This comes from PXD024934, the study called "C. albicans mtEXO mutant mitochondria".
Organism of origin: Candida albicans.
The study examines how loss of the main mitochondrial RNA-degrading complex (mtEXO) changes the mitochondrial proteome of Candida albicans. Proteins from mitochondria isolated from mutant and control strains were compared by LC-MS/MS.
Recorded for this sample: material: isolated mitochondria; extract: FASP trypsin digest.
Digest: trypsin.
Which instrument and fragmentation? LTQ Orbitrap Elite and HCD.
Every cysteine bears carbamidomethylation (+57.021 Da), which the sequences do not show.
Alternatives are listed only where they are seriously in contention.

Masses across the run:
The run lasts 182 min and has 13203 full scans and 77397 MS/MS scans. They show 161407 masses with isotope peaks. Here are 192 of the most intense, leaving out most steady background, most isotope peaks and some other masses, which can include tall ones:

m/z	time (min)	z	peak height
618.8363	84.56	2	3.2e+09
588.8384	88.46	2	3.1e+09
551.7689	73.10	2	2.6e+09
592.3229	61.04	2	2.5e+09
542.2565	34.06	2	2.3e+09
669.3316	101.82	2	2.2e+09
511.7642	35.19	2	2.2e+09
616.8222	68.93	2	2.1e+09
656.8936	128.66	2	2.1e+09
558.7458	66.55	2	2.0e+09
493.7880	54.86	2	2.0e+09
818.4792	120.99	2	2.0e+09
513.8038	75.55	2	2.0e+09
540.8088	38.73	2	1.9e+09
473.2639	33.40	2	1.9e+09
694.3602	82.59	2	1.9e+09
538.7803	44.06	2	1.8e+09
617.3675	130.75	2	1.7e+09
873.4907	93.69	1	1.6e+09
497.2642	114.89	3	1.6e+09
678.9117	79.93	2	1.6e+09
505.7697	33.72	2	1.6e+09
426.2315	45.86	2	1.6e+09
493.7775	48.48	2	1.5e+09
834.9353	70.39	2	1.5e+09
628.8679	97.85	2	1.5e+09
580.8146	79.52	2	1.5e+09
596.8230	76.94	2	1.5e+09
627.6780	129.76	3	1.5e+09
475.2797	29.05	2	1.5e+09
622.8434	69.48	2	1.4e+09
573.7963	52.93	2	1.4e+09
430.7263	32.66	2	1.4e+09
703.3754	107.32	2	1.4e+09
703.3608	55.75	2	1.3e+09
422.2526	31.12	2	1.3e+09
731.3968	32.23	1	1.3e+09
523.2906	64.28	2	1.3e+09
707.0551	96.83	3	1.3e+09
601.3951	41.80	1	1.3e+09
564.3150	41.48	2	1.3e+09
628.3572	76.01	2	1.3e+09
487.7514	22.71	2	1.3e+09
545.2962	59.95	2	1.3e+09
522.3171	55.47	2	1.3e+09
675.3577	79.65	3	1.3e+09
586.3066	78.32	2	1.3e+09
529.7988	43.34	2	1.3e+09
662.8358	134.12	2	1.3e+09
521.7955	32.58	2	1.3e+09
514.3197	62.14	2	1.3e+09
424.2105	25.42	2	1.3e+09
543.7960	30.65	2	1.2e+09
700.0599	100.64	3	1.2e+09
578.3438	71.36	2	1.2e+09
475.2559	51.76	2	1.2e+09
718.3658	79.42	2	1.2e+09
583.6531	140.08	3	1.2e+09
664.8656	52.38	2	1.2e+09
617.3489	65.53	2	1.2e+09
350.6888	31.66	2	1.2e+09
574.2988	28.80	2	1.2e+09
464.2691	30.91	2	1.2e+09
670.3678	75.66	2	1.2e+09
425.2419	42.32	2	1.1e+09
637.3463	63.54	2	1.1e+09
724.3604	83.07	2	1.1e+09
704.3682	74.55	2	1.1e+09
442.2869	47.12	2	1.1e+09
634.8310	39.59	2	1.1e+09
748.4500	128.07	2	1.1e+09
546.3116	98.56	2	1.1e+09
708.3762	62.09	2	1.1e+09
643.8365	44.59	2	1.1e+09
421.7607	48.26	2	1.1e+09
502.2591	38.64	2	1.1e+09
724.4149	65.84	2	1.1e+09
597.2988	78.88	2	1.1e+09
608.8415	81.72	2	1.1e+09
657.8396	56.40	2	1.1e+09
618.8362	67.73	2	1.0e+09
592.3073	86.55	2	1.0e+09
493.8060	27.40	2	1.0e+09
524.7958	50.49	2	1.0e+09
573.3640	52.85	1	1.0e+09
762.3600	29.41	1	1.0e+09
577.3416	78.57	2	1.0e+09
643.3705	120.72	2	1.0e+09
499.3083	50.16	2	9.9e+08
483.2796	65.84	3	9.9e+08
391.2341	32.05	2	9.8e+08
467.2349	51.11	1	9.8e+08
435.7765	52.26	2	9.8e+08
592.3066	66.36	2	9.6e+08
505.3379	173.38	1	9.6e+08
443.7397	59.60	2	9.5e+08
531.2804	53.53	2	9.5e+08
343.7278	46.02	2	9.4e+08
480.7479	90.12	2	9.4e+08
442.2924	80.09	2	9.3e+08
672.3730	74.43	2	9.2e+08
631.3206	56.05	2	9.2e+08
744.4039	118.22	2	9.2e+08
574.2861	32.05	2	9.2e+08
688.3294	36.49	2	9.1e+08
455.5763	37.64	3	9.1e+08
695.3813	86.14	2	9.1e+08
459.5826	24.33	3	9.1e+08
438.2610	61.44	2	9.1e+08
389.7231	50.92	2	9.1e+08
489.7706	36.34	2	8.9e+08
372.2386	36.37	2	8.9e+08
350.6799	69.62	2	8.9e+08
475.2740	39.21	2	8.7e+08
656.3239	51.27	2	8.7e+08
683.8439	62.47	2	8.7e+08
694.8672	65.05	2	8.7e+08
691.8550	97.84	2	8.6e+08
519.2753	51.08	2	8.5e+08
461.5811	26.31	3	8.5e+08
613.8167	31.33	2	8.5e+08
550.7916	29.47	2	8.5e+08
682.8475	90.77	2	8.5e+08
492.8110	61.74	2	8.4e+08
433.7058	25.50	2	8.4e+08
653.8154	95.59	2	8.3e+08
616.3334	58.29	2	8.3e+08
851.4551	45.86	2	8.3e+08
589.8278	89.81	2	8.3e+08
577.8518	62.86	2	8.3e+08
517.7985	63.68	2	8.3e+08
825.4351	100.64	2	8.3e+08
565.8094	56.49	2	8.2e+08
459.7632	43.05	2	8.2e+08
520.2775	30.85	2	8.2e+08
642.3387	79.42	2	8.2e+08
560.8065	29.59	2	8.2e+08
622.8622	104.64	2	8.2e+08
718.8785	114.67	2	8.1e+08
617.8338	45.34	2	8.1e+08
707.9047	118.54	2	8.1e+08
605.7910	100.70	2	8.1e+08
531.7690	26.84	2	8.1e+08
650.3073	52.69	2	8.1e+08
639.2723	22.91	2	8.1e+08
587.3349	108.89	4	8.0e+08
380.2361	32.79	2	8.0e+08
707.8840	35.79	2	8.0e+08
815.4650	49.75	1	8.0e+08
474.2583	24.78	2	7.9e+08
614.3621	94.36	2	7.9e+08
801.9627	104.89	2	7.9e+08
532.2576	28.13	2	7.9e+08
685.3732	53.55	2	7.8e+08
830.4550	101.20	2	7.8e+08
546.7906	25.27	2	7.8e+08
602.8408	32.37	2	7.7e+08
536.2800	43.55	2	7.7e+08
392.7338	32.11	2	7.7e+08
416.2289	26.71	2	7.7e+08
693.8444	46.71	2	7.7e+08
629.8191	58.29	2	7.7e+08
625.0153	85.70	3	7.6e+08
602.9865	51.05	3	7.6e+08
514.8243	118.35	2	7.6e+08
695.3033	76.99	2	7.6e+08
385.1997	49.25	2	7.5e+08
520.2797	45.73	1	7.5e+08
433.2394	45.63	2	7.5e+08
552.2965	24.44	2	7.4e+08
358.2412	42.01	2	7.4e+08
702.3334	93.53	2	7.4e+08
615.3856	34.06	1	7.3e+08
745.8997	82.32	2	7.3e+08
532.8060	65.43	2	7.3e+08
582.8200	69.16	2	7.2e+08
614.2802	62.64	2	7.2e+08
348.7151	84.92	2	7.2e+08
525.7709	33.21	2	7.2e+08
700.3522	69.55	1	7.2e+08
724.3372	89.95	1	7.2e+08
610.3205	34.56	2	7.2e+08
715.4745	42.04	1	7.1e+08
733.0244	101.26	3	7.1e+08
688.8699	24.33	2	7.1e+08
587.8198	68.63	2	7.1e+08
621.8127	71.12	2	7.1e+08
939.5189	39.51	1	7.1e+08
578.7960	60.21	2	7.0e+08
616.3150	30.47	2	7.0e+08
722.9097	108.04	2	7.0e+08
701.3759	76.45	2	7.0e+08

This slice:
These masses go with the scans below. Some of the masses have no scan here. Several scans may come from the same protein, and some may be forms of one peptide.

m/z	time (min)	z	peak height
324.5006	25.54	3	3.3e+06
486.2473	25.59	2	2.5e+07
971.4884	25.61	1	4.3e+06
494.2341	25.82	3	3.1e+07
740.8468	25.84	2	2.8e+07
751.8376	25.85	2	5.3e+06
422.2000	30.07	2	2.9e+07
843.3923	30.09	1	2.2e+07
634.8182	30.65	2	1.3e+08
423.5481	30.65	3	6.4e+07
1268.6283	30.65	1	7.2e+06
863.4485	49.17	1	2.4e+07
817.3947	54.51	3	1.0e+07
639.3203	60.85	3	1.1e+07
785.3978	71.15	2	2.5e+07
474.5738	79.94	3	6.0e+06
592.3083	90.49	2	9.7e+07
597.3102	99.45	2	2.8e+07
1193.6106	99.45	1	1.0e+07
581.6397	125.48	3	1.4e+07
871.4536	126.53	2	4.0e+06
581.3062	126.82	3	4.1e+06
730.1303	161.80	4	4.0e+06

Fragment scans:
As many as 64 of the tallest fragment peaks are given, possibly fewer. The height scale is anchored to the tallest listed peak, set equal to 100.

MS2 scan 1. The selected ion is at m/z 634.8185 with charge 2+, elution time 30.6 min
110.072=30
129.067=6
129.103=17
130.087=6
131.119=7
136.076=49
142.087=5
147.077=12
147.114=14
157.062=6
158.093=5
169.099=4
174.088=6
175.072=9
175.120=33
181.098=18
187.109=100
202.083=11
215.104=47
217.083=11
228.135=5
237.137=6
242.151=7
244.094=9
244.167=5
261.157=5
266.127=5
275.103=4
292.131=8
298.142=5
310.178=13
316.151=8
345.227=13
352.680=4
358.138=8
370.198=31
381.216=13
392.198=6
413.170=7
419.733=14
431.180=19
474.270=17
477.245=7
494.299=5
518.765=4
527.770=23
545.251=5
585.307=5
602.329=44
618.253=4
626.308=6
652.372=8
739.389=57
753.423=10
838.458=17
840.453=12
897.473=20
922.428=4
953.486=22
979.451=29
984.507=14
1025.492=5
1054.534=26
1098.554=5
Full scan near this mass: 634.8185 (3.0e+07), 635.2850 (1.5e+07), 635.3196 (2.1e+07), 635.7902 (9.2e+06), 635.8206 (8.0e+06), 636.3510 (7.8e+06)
Sequence: DVTDVHQEAVR, probability 0.99
From: RRM domain-containing protein (CAALFM_C504470CA, Q5AK88)
Labelled peaks: 187.109 = a2; 739.389 = y6; 215.104 = b2; 602.329 = y5; 175.120 = y1; 370.198 = y6^2; 110.072 = H immonium; 1054.534 = y9; 527.770 = y9^2; 953.486 = y8; 431.180 = b4; 474.270 = y4; 838.458 = y7; 419.733 = y7^2; 345.227 = y3; 217.083 = int(TD); 316.151 = b3; 413.170 = b4-H2O; 477.245 = y8^2; 626.308 = precursor-NH3^2; 237.137 = int(VH); 158.093 = y1-NH3; 298.142 = b3-H2O; 585.307 = y5-NH3; 266.127 = int(HQ); 518.765 = y9-H2O^2

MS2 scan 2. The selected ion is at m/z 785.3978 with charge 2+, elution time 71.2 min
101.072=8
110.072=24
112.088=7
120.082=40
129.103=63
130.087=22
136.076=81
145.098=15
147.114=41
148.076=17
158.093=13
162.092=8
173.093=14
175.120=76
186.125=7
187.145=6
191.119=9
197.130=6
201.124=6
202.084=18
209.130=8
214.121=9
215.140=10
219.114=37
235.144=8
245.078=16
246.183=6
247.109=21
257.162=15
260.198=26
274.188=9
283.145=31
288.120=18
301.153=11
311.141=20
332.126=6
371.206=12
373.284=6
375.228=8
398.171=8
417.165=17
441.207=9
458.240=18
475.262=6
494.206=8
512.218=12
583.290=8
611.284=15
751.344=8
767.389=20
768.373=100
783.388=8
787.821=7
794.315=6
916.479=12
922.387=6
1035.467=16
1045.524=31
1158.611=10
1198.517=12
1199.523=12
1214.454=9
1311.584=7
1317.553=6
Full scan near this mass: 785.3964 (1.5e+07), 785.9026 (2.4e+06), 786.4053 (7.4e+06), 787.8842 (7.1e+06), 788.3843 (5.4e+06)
Sequence: no reliable match

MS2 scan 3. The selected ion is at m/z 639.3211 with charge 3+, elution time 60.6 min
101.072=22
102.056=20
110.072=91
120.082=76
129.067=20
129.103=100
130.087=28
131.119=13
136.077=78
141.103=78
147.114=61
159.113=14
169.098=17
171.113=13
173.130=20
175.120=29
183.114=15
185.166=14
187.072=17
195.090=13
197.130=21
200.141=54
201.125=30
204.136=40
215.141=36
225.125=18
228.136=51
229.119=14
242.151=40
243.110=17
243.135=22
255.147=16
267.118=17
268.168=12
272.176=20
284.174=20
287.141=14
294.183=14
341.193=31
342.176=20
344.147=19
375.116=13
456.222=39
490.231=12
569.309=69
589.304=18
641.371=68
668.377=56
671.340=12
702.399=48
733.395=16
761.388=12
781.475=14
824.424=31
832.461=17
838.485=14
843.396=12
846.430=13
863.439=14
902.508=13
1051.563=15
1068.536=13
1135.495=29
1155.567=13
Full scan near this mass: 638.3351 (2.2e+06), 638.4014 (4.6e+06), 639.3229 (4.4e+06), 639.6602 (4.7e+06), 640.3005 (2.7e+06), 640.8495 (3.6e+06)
Sequence: not identified

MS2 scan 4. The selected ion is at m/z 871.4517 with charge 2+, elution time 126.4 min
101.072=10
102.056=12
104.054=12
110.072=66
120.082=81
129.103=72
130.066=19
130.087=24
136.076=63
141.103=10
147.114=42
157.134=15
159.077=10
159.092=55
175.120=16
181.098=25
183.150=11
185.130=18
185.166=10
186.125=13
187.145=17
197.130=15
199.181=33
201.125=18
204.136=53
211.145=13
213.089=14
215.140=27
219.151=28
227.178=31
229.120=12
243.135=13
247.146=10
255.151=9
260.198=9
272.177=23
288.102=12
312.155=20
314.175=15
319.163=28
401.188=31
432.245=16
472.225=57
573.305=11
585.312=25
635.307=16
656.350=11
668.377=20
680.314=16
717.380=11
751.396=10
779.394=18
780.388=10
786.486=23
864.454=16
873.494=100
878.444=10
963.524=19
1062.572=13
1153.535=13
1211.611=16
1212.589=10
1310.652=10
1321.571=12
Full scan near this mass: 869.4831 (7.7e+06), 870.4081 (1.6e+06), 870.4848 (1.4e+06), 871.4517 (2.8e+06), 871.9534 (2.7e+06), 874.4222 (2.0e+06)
Sequence: WLDGAHVVFGEVLDGK, probability 0.99
From: Peptidyl-prolyl cis-trans isomerase (cypB, A0A8H6F4I1)
Labelled peaks: 120.082 = F immonium; 129.103 = y1-H2O; 110.072 = H immonium; 472.225 = b4; 159.092 = W immonium; 204.136 = y2; 147.114 = y1; 319.163 = y3; 130.087 = y1-NH3; 272.177 = a2; 963.524 = y9; 779.394 = b7; 432.245 = y4; 864.454 = y8; 680.314 = b6; 1062.572 = y10; 186.125 = y2-H2O; 102.056 = E immonium; 717.380 = y7; 878.444 = b8; 1310.652 = b12; 751.396 = a7

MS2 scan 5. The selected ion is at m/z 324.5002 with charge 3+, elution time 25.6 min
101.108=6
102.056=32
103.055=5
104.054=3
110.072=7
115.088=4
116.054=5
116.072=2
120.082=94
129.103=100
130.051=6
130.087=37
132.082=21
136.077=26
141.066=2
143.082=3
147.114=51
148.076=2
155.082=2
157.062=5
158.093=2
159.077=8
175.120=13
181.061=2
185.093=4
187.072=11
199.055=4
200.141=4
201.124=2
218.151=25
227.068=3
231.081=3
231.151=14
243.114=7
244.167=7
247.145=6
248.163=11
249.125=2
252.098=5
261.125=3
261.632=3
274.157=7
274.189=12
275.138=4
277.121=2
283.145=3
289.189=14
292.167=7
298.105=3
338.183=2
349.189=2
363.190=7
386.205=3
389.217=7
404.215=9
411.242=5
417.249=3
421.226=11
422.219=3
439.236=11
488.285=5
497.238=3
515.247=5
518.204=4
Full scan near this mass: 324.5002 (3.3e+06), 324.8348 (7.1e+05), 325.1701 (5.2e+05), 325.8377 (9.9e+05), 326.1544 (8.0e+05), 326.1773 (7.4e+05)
Sequence: KYFEDAAK, probability 0.99
From: RRM domain-containing protein (CAALFM_C504470CA, Q5AK88)
Labelled peaks: 129.103 = y1-H2O; 120.082 = F immonium; 147.114 = y1; 130.087 = y1-NH3; 102.056 = E immonium; 136.077 = Y immonium; 218.151 = y2; 289.189 = y3; 439.236 = b3; 421.226 = b3-H2O; 187.072 = int(DA); 404.215 = y4; 159.077 = int(DA-CO); 292.167 = b2; 274.157 = b2-H2O; 101.108 = a1; 411.242 = a3; 515.247 = y5-H2O; 115.088 = int(AA-CO); 200.141 = y2-H2O; 275.138 = b2-NH3; 386.205 = y4-H2O; 143.082 = int(AA); 249.125 = int(FE-CO); 201.124 = y2-NH3; 277.121 = int(FE)

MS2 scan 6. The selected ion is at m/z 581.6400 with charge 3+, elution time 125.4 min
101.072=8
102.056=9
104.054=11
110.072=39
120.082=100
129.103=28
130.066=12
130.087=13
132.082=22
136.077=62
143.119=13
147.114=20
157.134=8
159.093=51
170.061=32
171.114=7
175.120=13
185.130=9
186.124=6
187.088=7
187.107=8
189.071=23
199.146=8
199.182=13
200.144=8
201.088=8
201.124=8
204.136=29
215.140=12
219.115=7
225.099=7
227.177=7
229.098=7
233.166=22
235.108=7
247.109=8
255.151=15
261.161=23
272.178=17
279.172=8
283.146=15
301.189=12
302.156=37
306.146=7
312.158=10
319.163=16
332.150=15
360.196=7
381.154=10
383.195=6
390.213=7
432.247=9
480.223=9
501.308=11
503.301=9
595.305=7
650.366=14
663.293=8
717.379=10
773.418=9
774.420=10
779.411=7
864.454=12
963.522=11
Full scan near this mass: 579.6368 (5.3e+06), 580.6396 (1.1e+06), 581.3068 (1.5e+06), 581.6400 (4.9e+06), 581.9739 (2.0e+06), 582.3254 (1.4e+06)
Sequence: WLDGAHVVFGEVLDGK with an M+1 precursor, probability 0.90
From: Peptidyl-prolyl cis-trans isomerase (cypB, A0A8H6F4I1)
Labelled peaks: 120.082 = F immonium; 159.093 = W immonium; 110.072 = H immonium; 204.136 = y2; 129.103 = y1-H2O; 147.114 = y1; 272.178 = a2; 319.163 = y3; 130.087 = y1-NH3; 864.454 = y8; 963.522 = y9; 381.154 = int(DGAH); 717.379 = y7; 432.247 = y4; 102.056 = E immonium; 187.107 = y2-NH3; 186.124 = y2-H2O

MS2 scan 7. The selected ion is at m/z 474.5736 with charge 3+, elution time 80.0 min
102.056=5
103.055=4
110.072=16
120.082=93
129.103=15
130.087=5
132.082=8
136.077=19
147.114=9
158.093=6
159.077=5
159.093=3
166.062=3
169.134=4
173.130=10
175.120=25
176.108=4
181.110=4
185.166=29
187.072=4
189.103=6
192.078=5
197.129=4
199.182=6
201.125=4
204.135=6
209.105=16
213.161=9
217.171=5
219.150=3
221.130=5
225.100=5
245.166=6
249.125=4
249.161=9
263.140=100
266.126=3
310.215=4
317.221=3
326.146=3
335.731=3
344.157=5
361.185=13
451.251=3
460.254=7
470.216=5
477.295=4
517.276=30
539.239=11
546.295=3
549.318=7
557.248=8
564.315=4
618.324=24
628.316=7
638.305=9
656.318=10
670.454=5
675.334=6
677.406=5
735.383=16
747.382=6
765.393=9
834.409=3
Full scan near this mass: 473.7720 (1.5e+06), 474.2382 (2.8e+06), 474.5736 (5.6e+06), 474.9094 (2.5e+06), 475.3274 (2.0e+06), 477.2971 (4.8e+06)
Sequence: not identified

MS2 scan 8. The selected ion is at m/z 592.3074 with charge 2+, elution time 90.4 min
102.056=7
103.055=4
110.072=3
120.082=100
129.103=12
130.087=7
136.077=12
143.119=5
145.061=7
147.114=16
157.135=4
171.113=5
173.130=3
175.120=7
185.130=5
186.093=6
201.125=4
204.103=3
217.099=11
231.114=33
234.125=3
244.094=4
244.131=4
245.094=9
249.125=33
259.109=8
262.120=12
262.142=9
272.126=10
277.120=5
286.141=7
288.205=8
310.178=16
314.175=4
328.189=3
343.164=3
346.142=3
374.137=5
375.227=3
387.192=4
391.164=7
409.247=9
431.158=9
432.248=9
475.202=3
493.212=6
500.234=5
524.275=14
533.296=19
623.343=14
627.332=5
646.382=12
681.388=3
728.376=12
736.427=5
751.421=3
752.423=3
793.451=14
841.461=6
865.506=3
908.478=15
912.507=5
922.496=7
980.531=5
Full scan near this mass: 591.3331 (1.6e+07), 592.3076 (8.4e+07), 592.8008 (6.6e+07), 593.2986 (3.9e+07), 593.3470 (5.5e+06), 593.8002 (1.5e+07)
Sequence: FNEFITGLDK, probability 0.99
From: RRM domain-containing protein (CAALFM_C504470CA, Q5AK88)
Labelled peaks: 120.082 = F immonium; 533.296 = y5; 147.114 = y1; 793.451 = y7; 262.120 = b2; 129.103 = y1-H2O; 646.382 = y6; 432.248 = y4; 245.094 = b2-NH3; 262.142 = y2; 102.056 = E immonium; 922.496 = y8; 130.087 = y1-NH3; 286.141 = int(GLD); 391.164 = b3; 374.137 = b3-NH3; 244.131 = y2-H2O; 387.192 = int(TGLD); 234.125 = a2; 375.227 = y3

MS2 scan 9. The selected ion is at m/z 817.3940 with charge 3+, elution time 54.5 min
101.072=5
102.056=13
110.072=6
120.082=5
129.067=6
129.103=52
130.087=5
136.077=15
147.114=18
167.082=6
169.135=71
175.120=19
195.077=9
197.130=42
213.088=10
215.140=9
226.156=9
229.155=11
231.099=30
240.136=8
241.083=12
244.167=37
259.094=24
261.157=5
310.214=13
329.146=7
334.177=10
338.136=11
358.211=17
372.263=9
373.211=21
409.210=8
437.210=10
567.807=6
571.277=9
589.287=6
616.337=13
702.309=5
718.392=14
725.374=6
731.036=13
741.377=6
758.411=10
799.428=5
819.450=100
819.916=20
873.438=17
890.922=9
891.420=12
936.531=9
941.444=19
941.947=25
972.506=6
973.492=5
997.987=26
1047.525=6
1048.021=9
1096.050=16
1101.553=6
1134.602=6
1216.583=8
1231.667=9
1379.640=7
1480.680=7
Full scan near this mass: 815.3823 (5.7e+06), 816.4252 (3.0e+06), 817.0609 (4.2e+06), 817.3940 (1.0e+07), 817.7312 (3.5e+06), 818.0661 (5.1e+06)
Sequence: EEPVLTGDKTYDEVDQEEKPK with an M+1 precursor, probability 0.99
From: RRM domain-containing protein (CAALFM_C504470CA, Q5AK88)
Labelled peaks: 129.103 = y1-H2O; 244.167 = y2; 231.099 = a2; 997.987 = y17^2; 941.947 = y16^2 13C; 259.094 = b2; 941.444 = y16^2; 147.114 = y1; 873.438 = y7; 1096.050 = y19^2; 136.077 = Y immonium; 102.056 = a1; 310.214 = int(PVL); 731.036 = y19^3; 891.420 = y15^2 13C; 241.083 = b2-H2O; 338.136 = b3-H2O; 758.411 = y6; 437.210 = b4-H2O; 1048.021 = y18^2 13C; 226.156 = y2-H2O; 890.922 = y15^2; 372.263 = y3; 1216.583 = y10; 1480.680 = y12; 1379.640 = y11; 972.506 = y8; 1101.553 = y9; 1047.525 = y18^2; 741.377 = y6-NH3; 101.072 = Q immonium; 130.087 = y1-NH3

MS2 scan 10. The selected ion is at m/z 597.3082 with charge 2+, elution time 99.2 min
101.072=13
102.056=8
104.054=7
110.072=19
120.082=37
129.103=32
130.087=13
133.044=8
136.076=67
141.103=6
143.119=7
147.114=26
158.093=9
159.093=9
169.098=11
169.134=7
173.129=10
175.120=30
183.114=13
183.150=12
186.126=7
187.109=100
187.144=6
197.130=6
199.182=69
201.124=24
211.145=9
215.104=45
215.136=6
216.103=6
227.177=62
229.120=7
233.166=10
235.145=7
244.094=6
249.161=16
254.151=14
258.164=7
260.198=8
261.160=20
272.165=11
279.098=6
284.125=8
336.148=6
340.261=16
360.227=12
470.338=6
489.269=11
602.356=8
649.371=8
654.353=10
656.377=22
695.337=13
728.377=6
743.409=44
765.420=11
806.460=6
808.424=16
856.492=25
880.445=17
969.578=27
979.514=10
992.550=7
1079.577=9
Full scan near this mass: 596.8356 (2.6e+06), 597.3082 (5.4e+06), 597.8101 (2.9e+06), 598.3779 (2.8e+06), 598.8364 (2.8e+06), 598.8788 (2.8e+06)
Sequence: DVVDYIENVK, probability 0.99
From: Peptidyl-prolyl cis-trans isomerase (cypB, A0A8H6F4I1)
Labelled peaks: 187.109 = a2; 136.076 = Y immonium; 215.104 = b2; 129.103 = y1-H2O; 147.114 = y1; 880.445 = y7; 130.087 = y1-NH3; 360.227 = y3; 489.269 = y4; 765.420 = y6; 979.514 = y8; 102.056 = E immonium; 602.356 = y5

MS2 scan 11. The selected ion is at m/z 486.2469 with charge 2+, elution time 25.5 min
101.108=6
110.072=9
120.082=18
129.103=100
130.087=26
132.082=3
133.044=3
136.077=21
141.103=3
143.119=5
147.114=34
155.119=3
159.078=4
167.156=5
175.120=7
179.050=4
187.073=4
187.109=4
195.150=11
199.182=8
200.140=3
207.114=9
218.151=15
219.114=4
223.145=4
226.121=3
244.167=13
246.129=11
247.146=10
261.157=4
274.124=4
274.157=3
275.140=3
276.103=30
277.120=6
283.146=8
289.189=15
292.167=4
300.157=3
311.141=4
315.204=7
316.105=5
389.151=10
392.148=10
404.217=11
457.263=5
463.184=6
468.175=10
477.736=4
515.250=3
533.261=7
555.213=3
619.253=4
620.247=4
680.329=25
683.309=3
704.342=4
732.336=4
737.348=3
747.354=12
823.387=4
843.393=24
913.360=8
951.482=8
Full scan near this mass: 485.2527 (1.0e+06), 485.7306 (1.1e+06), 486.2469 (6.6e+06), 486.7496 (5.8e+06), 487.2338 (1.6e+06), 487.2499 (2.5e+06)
The same neutral mass as scan 5, at another charge and at about the same time. Shared peaks include that scan's b2, y1, y2, y3 and y4.
Sequence: KYFEDAAK, probability 0.99
From: RRM domain-containing protein (CAALFM_C504470CA, Q5AK88)
Labelled peaks: 129.103 = y1-H2O; 147.114 = y1; 130.087 = y1-NH3; 680.329 = y6; 843.393 = y7; 136.077 = Y immonium; 120.082 = F immonium; 218.151 = y2; 289.189 = y3; 404.217 = y4; 392.148 = int(FED); 533.261 = y5; 101.108 = a1; 463.184 = int(FEDA); 477.736 = precursor-NH3^2; 292.167 = b2; 683.309 = b5; 275.140 = b2-NH3; 274.157 = b2-H2O; 555.213 = int(YFED); 515.250 = y5-H2O; 200.140 = y2-H2O

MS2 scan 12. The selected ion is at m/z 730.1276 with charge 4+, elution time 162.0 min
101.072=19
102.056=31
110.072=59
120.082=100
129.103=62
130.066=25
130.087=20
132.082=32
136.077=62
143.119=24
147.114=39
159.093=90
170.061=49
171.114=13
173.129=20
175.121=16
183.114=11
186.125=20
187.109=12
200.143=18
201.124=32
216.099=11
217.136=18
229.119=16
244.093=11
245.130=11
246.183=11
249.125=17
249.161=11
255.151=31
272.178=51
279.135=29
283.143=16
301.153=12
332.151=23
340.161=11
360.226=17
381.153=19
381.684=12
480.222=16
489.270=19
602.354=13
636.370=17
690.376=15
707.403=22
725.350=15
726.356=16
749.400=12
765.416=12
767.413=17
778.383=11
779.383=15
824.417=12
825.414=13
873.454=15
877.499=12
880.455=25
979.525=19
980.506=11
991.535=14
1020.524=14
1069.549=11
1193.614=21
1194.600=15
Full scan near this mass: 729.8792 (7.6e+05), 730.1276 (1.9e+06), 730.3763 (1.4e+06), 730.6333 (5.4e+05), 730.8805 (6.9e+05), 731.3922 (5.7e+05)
Sequence: WLDGAHVVFGEVLDGKDVVDYIENVK with an M+1 precursor, probability 0.90
From: Peptidyl-prolyl cis-trans isomerase (cypB, A0A8H6F4I1)
Labelled peaks: 120.082 = F immonium; 159.093 = W immonium; 129.103 = y1-H2O; 136.077 = Y immonium; 110.072 = H immonium; 272.178 = a2; 147.114 = y1; 102.056 = E immonium; 880.455 = y7; 1193.614 = y10; 130.087 = y1-NH3; 489.270 = y4; 979.525 = y8; 381.153 = int(DGAH); 360.226 = y3; 779.383 = b7; 602.354 = y5; 765.416 = y6; 301.153 = int(DGK); 246.183 = y2; 244.093 = int(DGA); 1069.549 = y19^2

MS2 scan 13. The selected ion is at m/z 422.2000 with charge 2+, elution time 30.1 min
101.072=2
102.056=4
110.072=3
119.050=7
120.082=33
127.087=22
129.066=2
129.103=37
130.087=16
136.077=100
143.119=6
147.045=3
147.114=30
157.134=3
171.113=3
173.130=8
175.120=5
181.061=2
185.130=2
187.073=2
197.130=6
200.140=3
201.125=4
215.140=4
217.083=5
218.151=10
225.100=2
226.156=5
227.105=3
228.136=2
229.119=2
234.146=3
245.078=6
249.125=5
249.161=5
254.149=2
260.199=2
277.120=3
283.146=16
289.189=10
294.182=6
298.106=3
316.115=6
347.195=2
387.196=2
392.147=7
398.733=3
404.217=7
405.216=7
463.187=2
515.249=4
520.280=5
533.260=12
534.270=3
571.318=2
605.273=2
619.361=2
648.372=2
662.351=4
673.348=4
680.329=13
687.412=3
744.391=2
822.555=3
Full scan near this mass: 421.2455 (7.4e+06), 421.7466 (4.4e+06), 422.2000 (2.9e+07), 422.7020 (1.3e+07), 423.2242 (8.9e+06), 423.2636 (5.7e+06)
Against scan 5, this peptide measures about 128.09 Da lighter. Recurring here: scan 5's y1, y2, y3 and y4.
Sequence: YFEDAAK, probability 0.99
From: RRM domain-containing protein (CAALFM_C504470CA, Q5AK88)
Labelled peaks: 136.077 = Y immonium; 129.103 = y1-H2O; 120.082 = F immonium; 147.114 = y1; 130.087 = y1-NH3; 283.146 = a2; 680.329 = y6; 533.260 = y5; 289.189 = y3; 218.151 = y2; 392.147 = int(FED); 404.217 = y4; 316.115 = int(EDA); 245.078 = int(ED); 249.125 = int(FE-CO); 217.083 = int(ED-CO); 515.249 = y5-H2O; 102.056 = E immonium; 201.125 = y2-NH3; 298.106 = int(EDA-H2O); 277.120 = int(FE); 200.140 = y2-H2O; 463.187 = int(FEDA); 187.073 = int(DA)

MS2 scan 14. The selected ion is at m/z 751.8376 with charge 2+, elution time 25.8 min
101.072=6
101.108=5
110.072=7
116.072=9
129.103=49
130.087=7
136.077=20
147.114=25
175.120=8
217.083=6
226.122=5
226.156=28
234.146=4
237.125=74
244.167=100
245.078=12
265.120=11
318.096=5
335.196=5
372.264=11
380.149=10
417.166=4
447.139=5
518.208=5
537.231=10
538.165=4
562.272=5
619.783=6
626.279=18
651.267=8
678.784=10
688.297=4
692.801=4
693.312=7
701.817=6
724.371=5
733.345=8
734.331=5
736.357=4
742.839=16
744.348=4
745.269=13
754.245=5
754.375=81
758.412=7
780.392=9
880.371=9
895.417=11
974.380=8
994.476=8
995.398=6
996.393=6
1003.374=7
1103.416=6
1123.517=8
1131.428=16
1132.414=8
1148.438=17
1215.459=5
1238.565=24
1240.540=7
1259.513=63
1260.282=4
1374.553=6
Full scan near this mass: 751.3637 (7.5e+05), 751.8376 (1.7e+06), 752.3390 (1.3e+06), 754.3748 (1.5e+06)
Sequence: TYDEVDQEEKPK + a sodium ion in place of a proton (+21.982 Da) (site open), probability 0.90
From: RRM domain-containing protein (CAALFM_C504470CA, Q5AK88)
Labelled peaks: 244.167 = y2; 237.125 = a2; 1259.513 = b10; 129.103 = y1-H2O; 226.156 = y2-H2O; 147.114 = y1; 1238.565 = y10; 136.077 = Y immonium; 1131.428 = b9; 742.839 = precursor-H2O^2; 745.269 = b6; 245.078 = int(DE); 372.264 = y3; 265.120 = b2; 895.417 = y7; 678.784 = b11^2; 380.149 = b3; 994.476 = y8; 1123.517 = y9; 130.087 = y1-NH3; 758.412 = y6; 101.072 = Q immonium; 217.083 = int(DE-CO); 619.783 = y10^2; 1103.416 = a9; 101.108 = K immonium; 562.272 = y9^2; 692.801 = y11-NH3^2

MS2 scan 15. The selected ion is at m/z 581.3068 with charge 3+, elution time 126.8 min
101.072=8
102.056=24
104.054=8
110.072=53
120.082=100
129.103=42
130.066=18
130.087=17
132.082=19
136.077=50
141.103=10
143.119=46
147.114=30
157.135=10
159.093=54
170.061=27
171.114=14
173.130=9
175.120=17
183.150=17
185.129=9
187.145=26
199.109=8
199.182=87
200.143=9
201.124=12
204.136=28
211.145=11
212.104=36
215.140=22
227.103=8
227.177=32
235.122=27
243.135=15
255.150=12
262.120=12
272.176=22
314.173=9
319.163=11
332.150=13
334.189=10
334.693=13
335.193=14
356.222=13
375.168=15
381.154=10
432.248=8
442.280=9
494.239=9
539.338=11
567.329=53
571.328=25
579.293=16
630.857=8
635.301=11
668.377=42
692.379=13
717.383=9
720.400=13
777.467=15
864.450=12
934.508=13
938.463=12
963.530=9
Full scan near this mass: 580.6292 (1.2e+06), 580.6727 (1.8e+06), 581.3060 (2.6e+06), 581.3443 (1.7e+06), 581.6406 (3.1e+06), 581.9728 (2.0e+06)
The same neutral mass as scan 4, at another charge and at about the same time. Shared peaks include scan 4's y1, y2, y3, y4, y7, y8 and y9.
Sequence: WLDGAHVVFGEVLDGK, probability 0.90
From: Peptidyl-prolyl cis-trans isomerase (cypB, A0A8H6F4I1)
Labelled peaks: 120.082 = F immonium; 159.093 = W immonium; 110.072 = H immonium; 129.103 = y1-H2O; 147.114 = y1; 204.136 = y2; 102.056 = E immonium; 272.176 = a2; 130.087 = y1-NH3; 864.450 = y8; 319.163 = y3; 381.154 = int(DGAH); 963.530 = y9; 717.383 = y7; 432.248 = y4

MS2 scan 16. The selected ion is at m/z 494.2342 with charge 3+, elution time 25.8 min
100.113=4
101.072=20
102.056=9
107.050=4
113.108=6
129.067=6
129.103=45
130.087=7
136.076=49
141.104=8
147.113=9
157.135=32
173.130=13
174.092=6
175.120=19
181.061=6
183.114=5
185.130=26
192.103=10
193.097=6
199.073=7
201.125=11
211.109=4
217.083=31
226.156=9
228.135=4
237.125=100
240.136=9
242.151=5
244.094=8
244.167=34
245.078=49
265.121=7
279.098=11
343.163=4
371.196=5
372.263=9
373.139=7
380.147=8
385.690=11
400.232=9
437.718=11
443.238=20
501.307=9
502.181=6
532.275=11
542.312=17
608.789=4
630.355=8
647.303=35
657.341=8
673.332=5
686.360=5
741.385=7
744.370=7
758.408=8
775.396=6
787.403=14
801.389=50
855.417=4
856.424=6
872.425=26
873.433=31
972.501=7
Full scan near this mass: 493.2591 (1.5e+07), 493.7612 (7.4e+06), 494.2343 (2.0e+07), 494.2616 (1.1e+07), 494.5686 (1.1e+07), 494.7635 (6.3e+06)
Relative to scan 14, this peptide measures about 21.98 Da lighter. Shared peaks include scan 14's b2, b3, y1, y2, y3 and y6. Moved by the same mass, divided by the ion's charge: that scan's y7 to 873.433, y8 to 972.501, y10^2 to 608.789.
Sequence: TYDEVDQEEKPK, probability 0.99
From: RRM domain-containing protein (CAALFM_C504470CA, Q5AK88)
Labelled peaks: 237.125 = a2; 136.076 = Y immonium; 129.103 = y1-H2O; 244.167 = y2; 873.433 = y7; 101.072 = Q immonium; 102.056 = E immonium; 372.263 = y3; 226.156 = y2-H2O; 147.113 = y1; 501.307 = y4; 380.147 = b3; 630.355 = y5; 758.408 = y6; 265.121 = b2; 130.087 = y1-NH3; 972.501 = y8; 741.385 = y6-NH3; 373.139 = int(DQE); 502.181 = int(DQEE); 242.151 = y4-H2O^2; 371.196 = y6-NH3^2; 608.789 = y10^2; 343.163 = int(VDQ); 855.417 = y7-H2O

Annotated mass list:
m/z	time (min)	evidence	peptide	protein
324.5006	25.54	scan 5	KYFEDAAK	RRM domain-containing protein (Q5AK88)
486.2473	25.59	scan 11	KYFEDAAK	RRM domain-containing protein (Q5AK88)
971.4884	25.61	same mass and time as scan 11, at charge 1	KYFEDAAK	RRM domain-containing protein (Q5AK88)
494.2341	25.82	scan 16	TYDEVDQEEKPK	RRM domain-containing protein (Q5AK88)
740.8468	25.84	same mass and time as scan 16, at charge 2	TYDEVDQEEKPK	RRM domain-containing protein (Q5AK88)
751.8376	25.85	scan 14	TYDEVDQEEKPK with a sodium ion in place of a proton (+21.982 Da); the site is not settled	RRM domain-containing protein (Q5AK88)
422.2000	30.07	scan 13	YFEDAAK	RRM domain-containing protein (Q5AK88)
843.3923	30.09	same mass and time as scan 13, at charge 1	YFEDAAK	RRM domain-containing protein (Q5AK88)
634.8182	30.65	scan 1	DVTDVHQEAVR	RRM domain-containing protein (Q5AK88)
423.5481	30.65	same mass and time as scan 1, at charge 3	DVTDVHQEAVR	RRM domain-containing protein (Q5AK88)
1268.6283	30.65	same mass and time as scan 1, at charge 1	DVTDVHQEAVR	RRM domain-containing protein (Q5AK88)
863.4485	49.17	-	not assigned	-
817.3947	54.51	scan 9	EEPVLTGDKTYDEVDQEEKPK with an M+1 precursor	RRM domain-containing protein (Q5AK88)
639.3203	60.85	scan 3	not assigned	-
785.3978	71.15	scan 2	not assigned	-
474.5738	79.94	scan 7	not assigned	-
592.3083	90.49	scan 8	FNEFITGLDK	RRM domain-containing protein (Q5AK88)
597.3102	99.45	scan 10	DVVDYIENVK	cypB
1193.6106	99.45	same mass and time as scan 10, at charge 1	DVVDYIENVK	cypB
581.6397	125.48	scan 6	WLDGAHVVFGEVLDGK with an M+1 precursor	cypB
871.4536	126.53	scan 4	WLDGAHVVFGEVLDGK	cypB
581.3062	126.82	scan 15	WLDGAHVVFGEVLDGK	cypB
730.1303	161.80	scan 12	WLDGAHVVFGEVLDGKDVVDYIENVK with an M+1 precursor	cypB

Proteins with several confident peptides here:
- Scans 1, 5, 8, 9, 11, 13, 14 and 16: 6 peptides of RRM domain-containing protein (CAALFM_C504470CA, Q5AK88). These scans cover residues 110-130, 165-174, 208-215 and 232-242 of its 275 residues.
- Scans 4, 6, 10, 12 and 15: 3 peptides of Peptidyl-prolyl cis-trans isomerase (cypB, A0A8H6F4I1). These scans cover residues 173-198 of its 229 residues.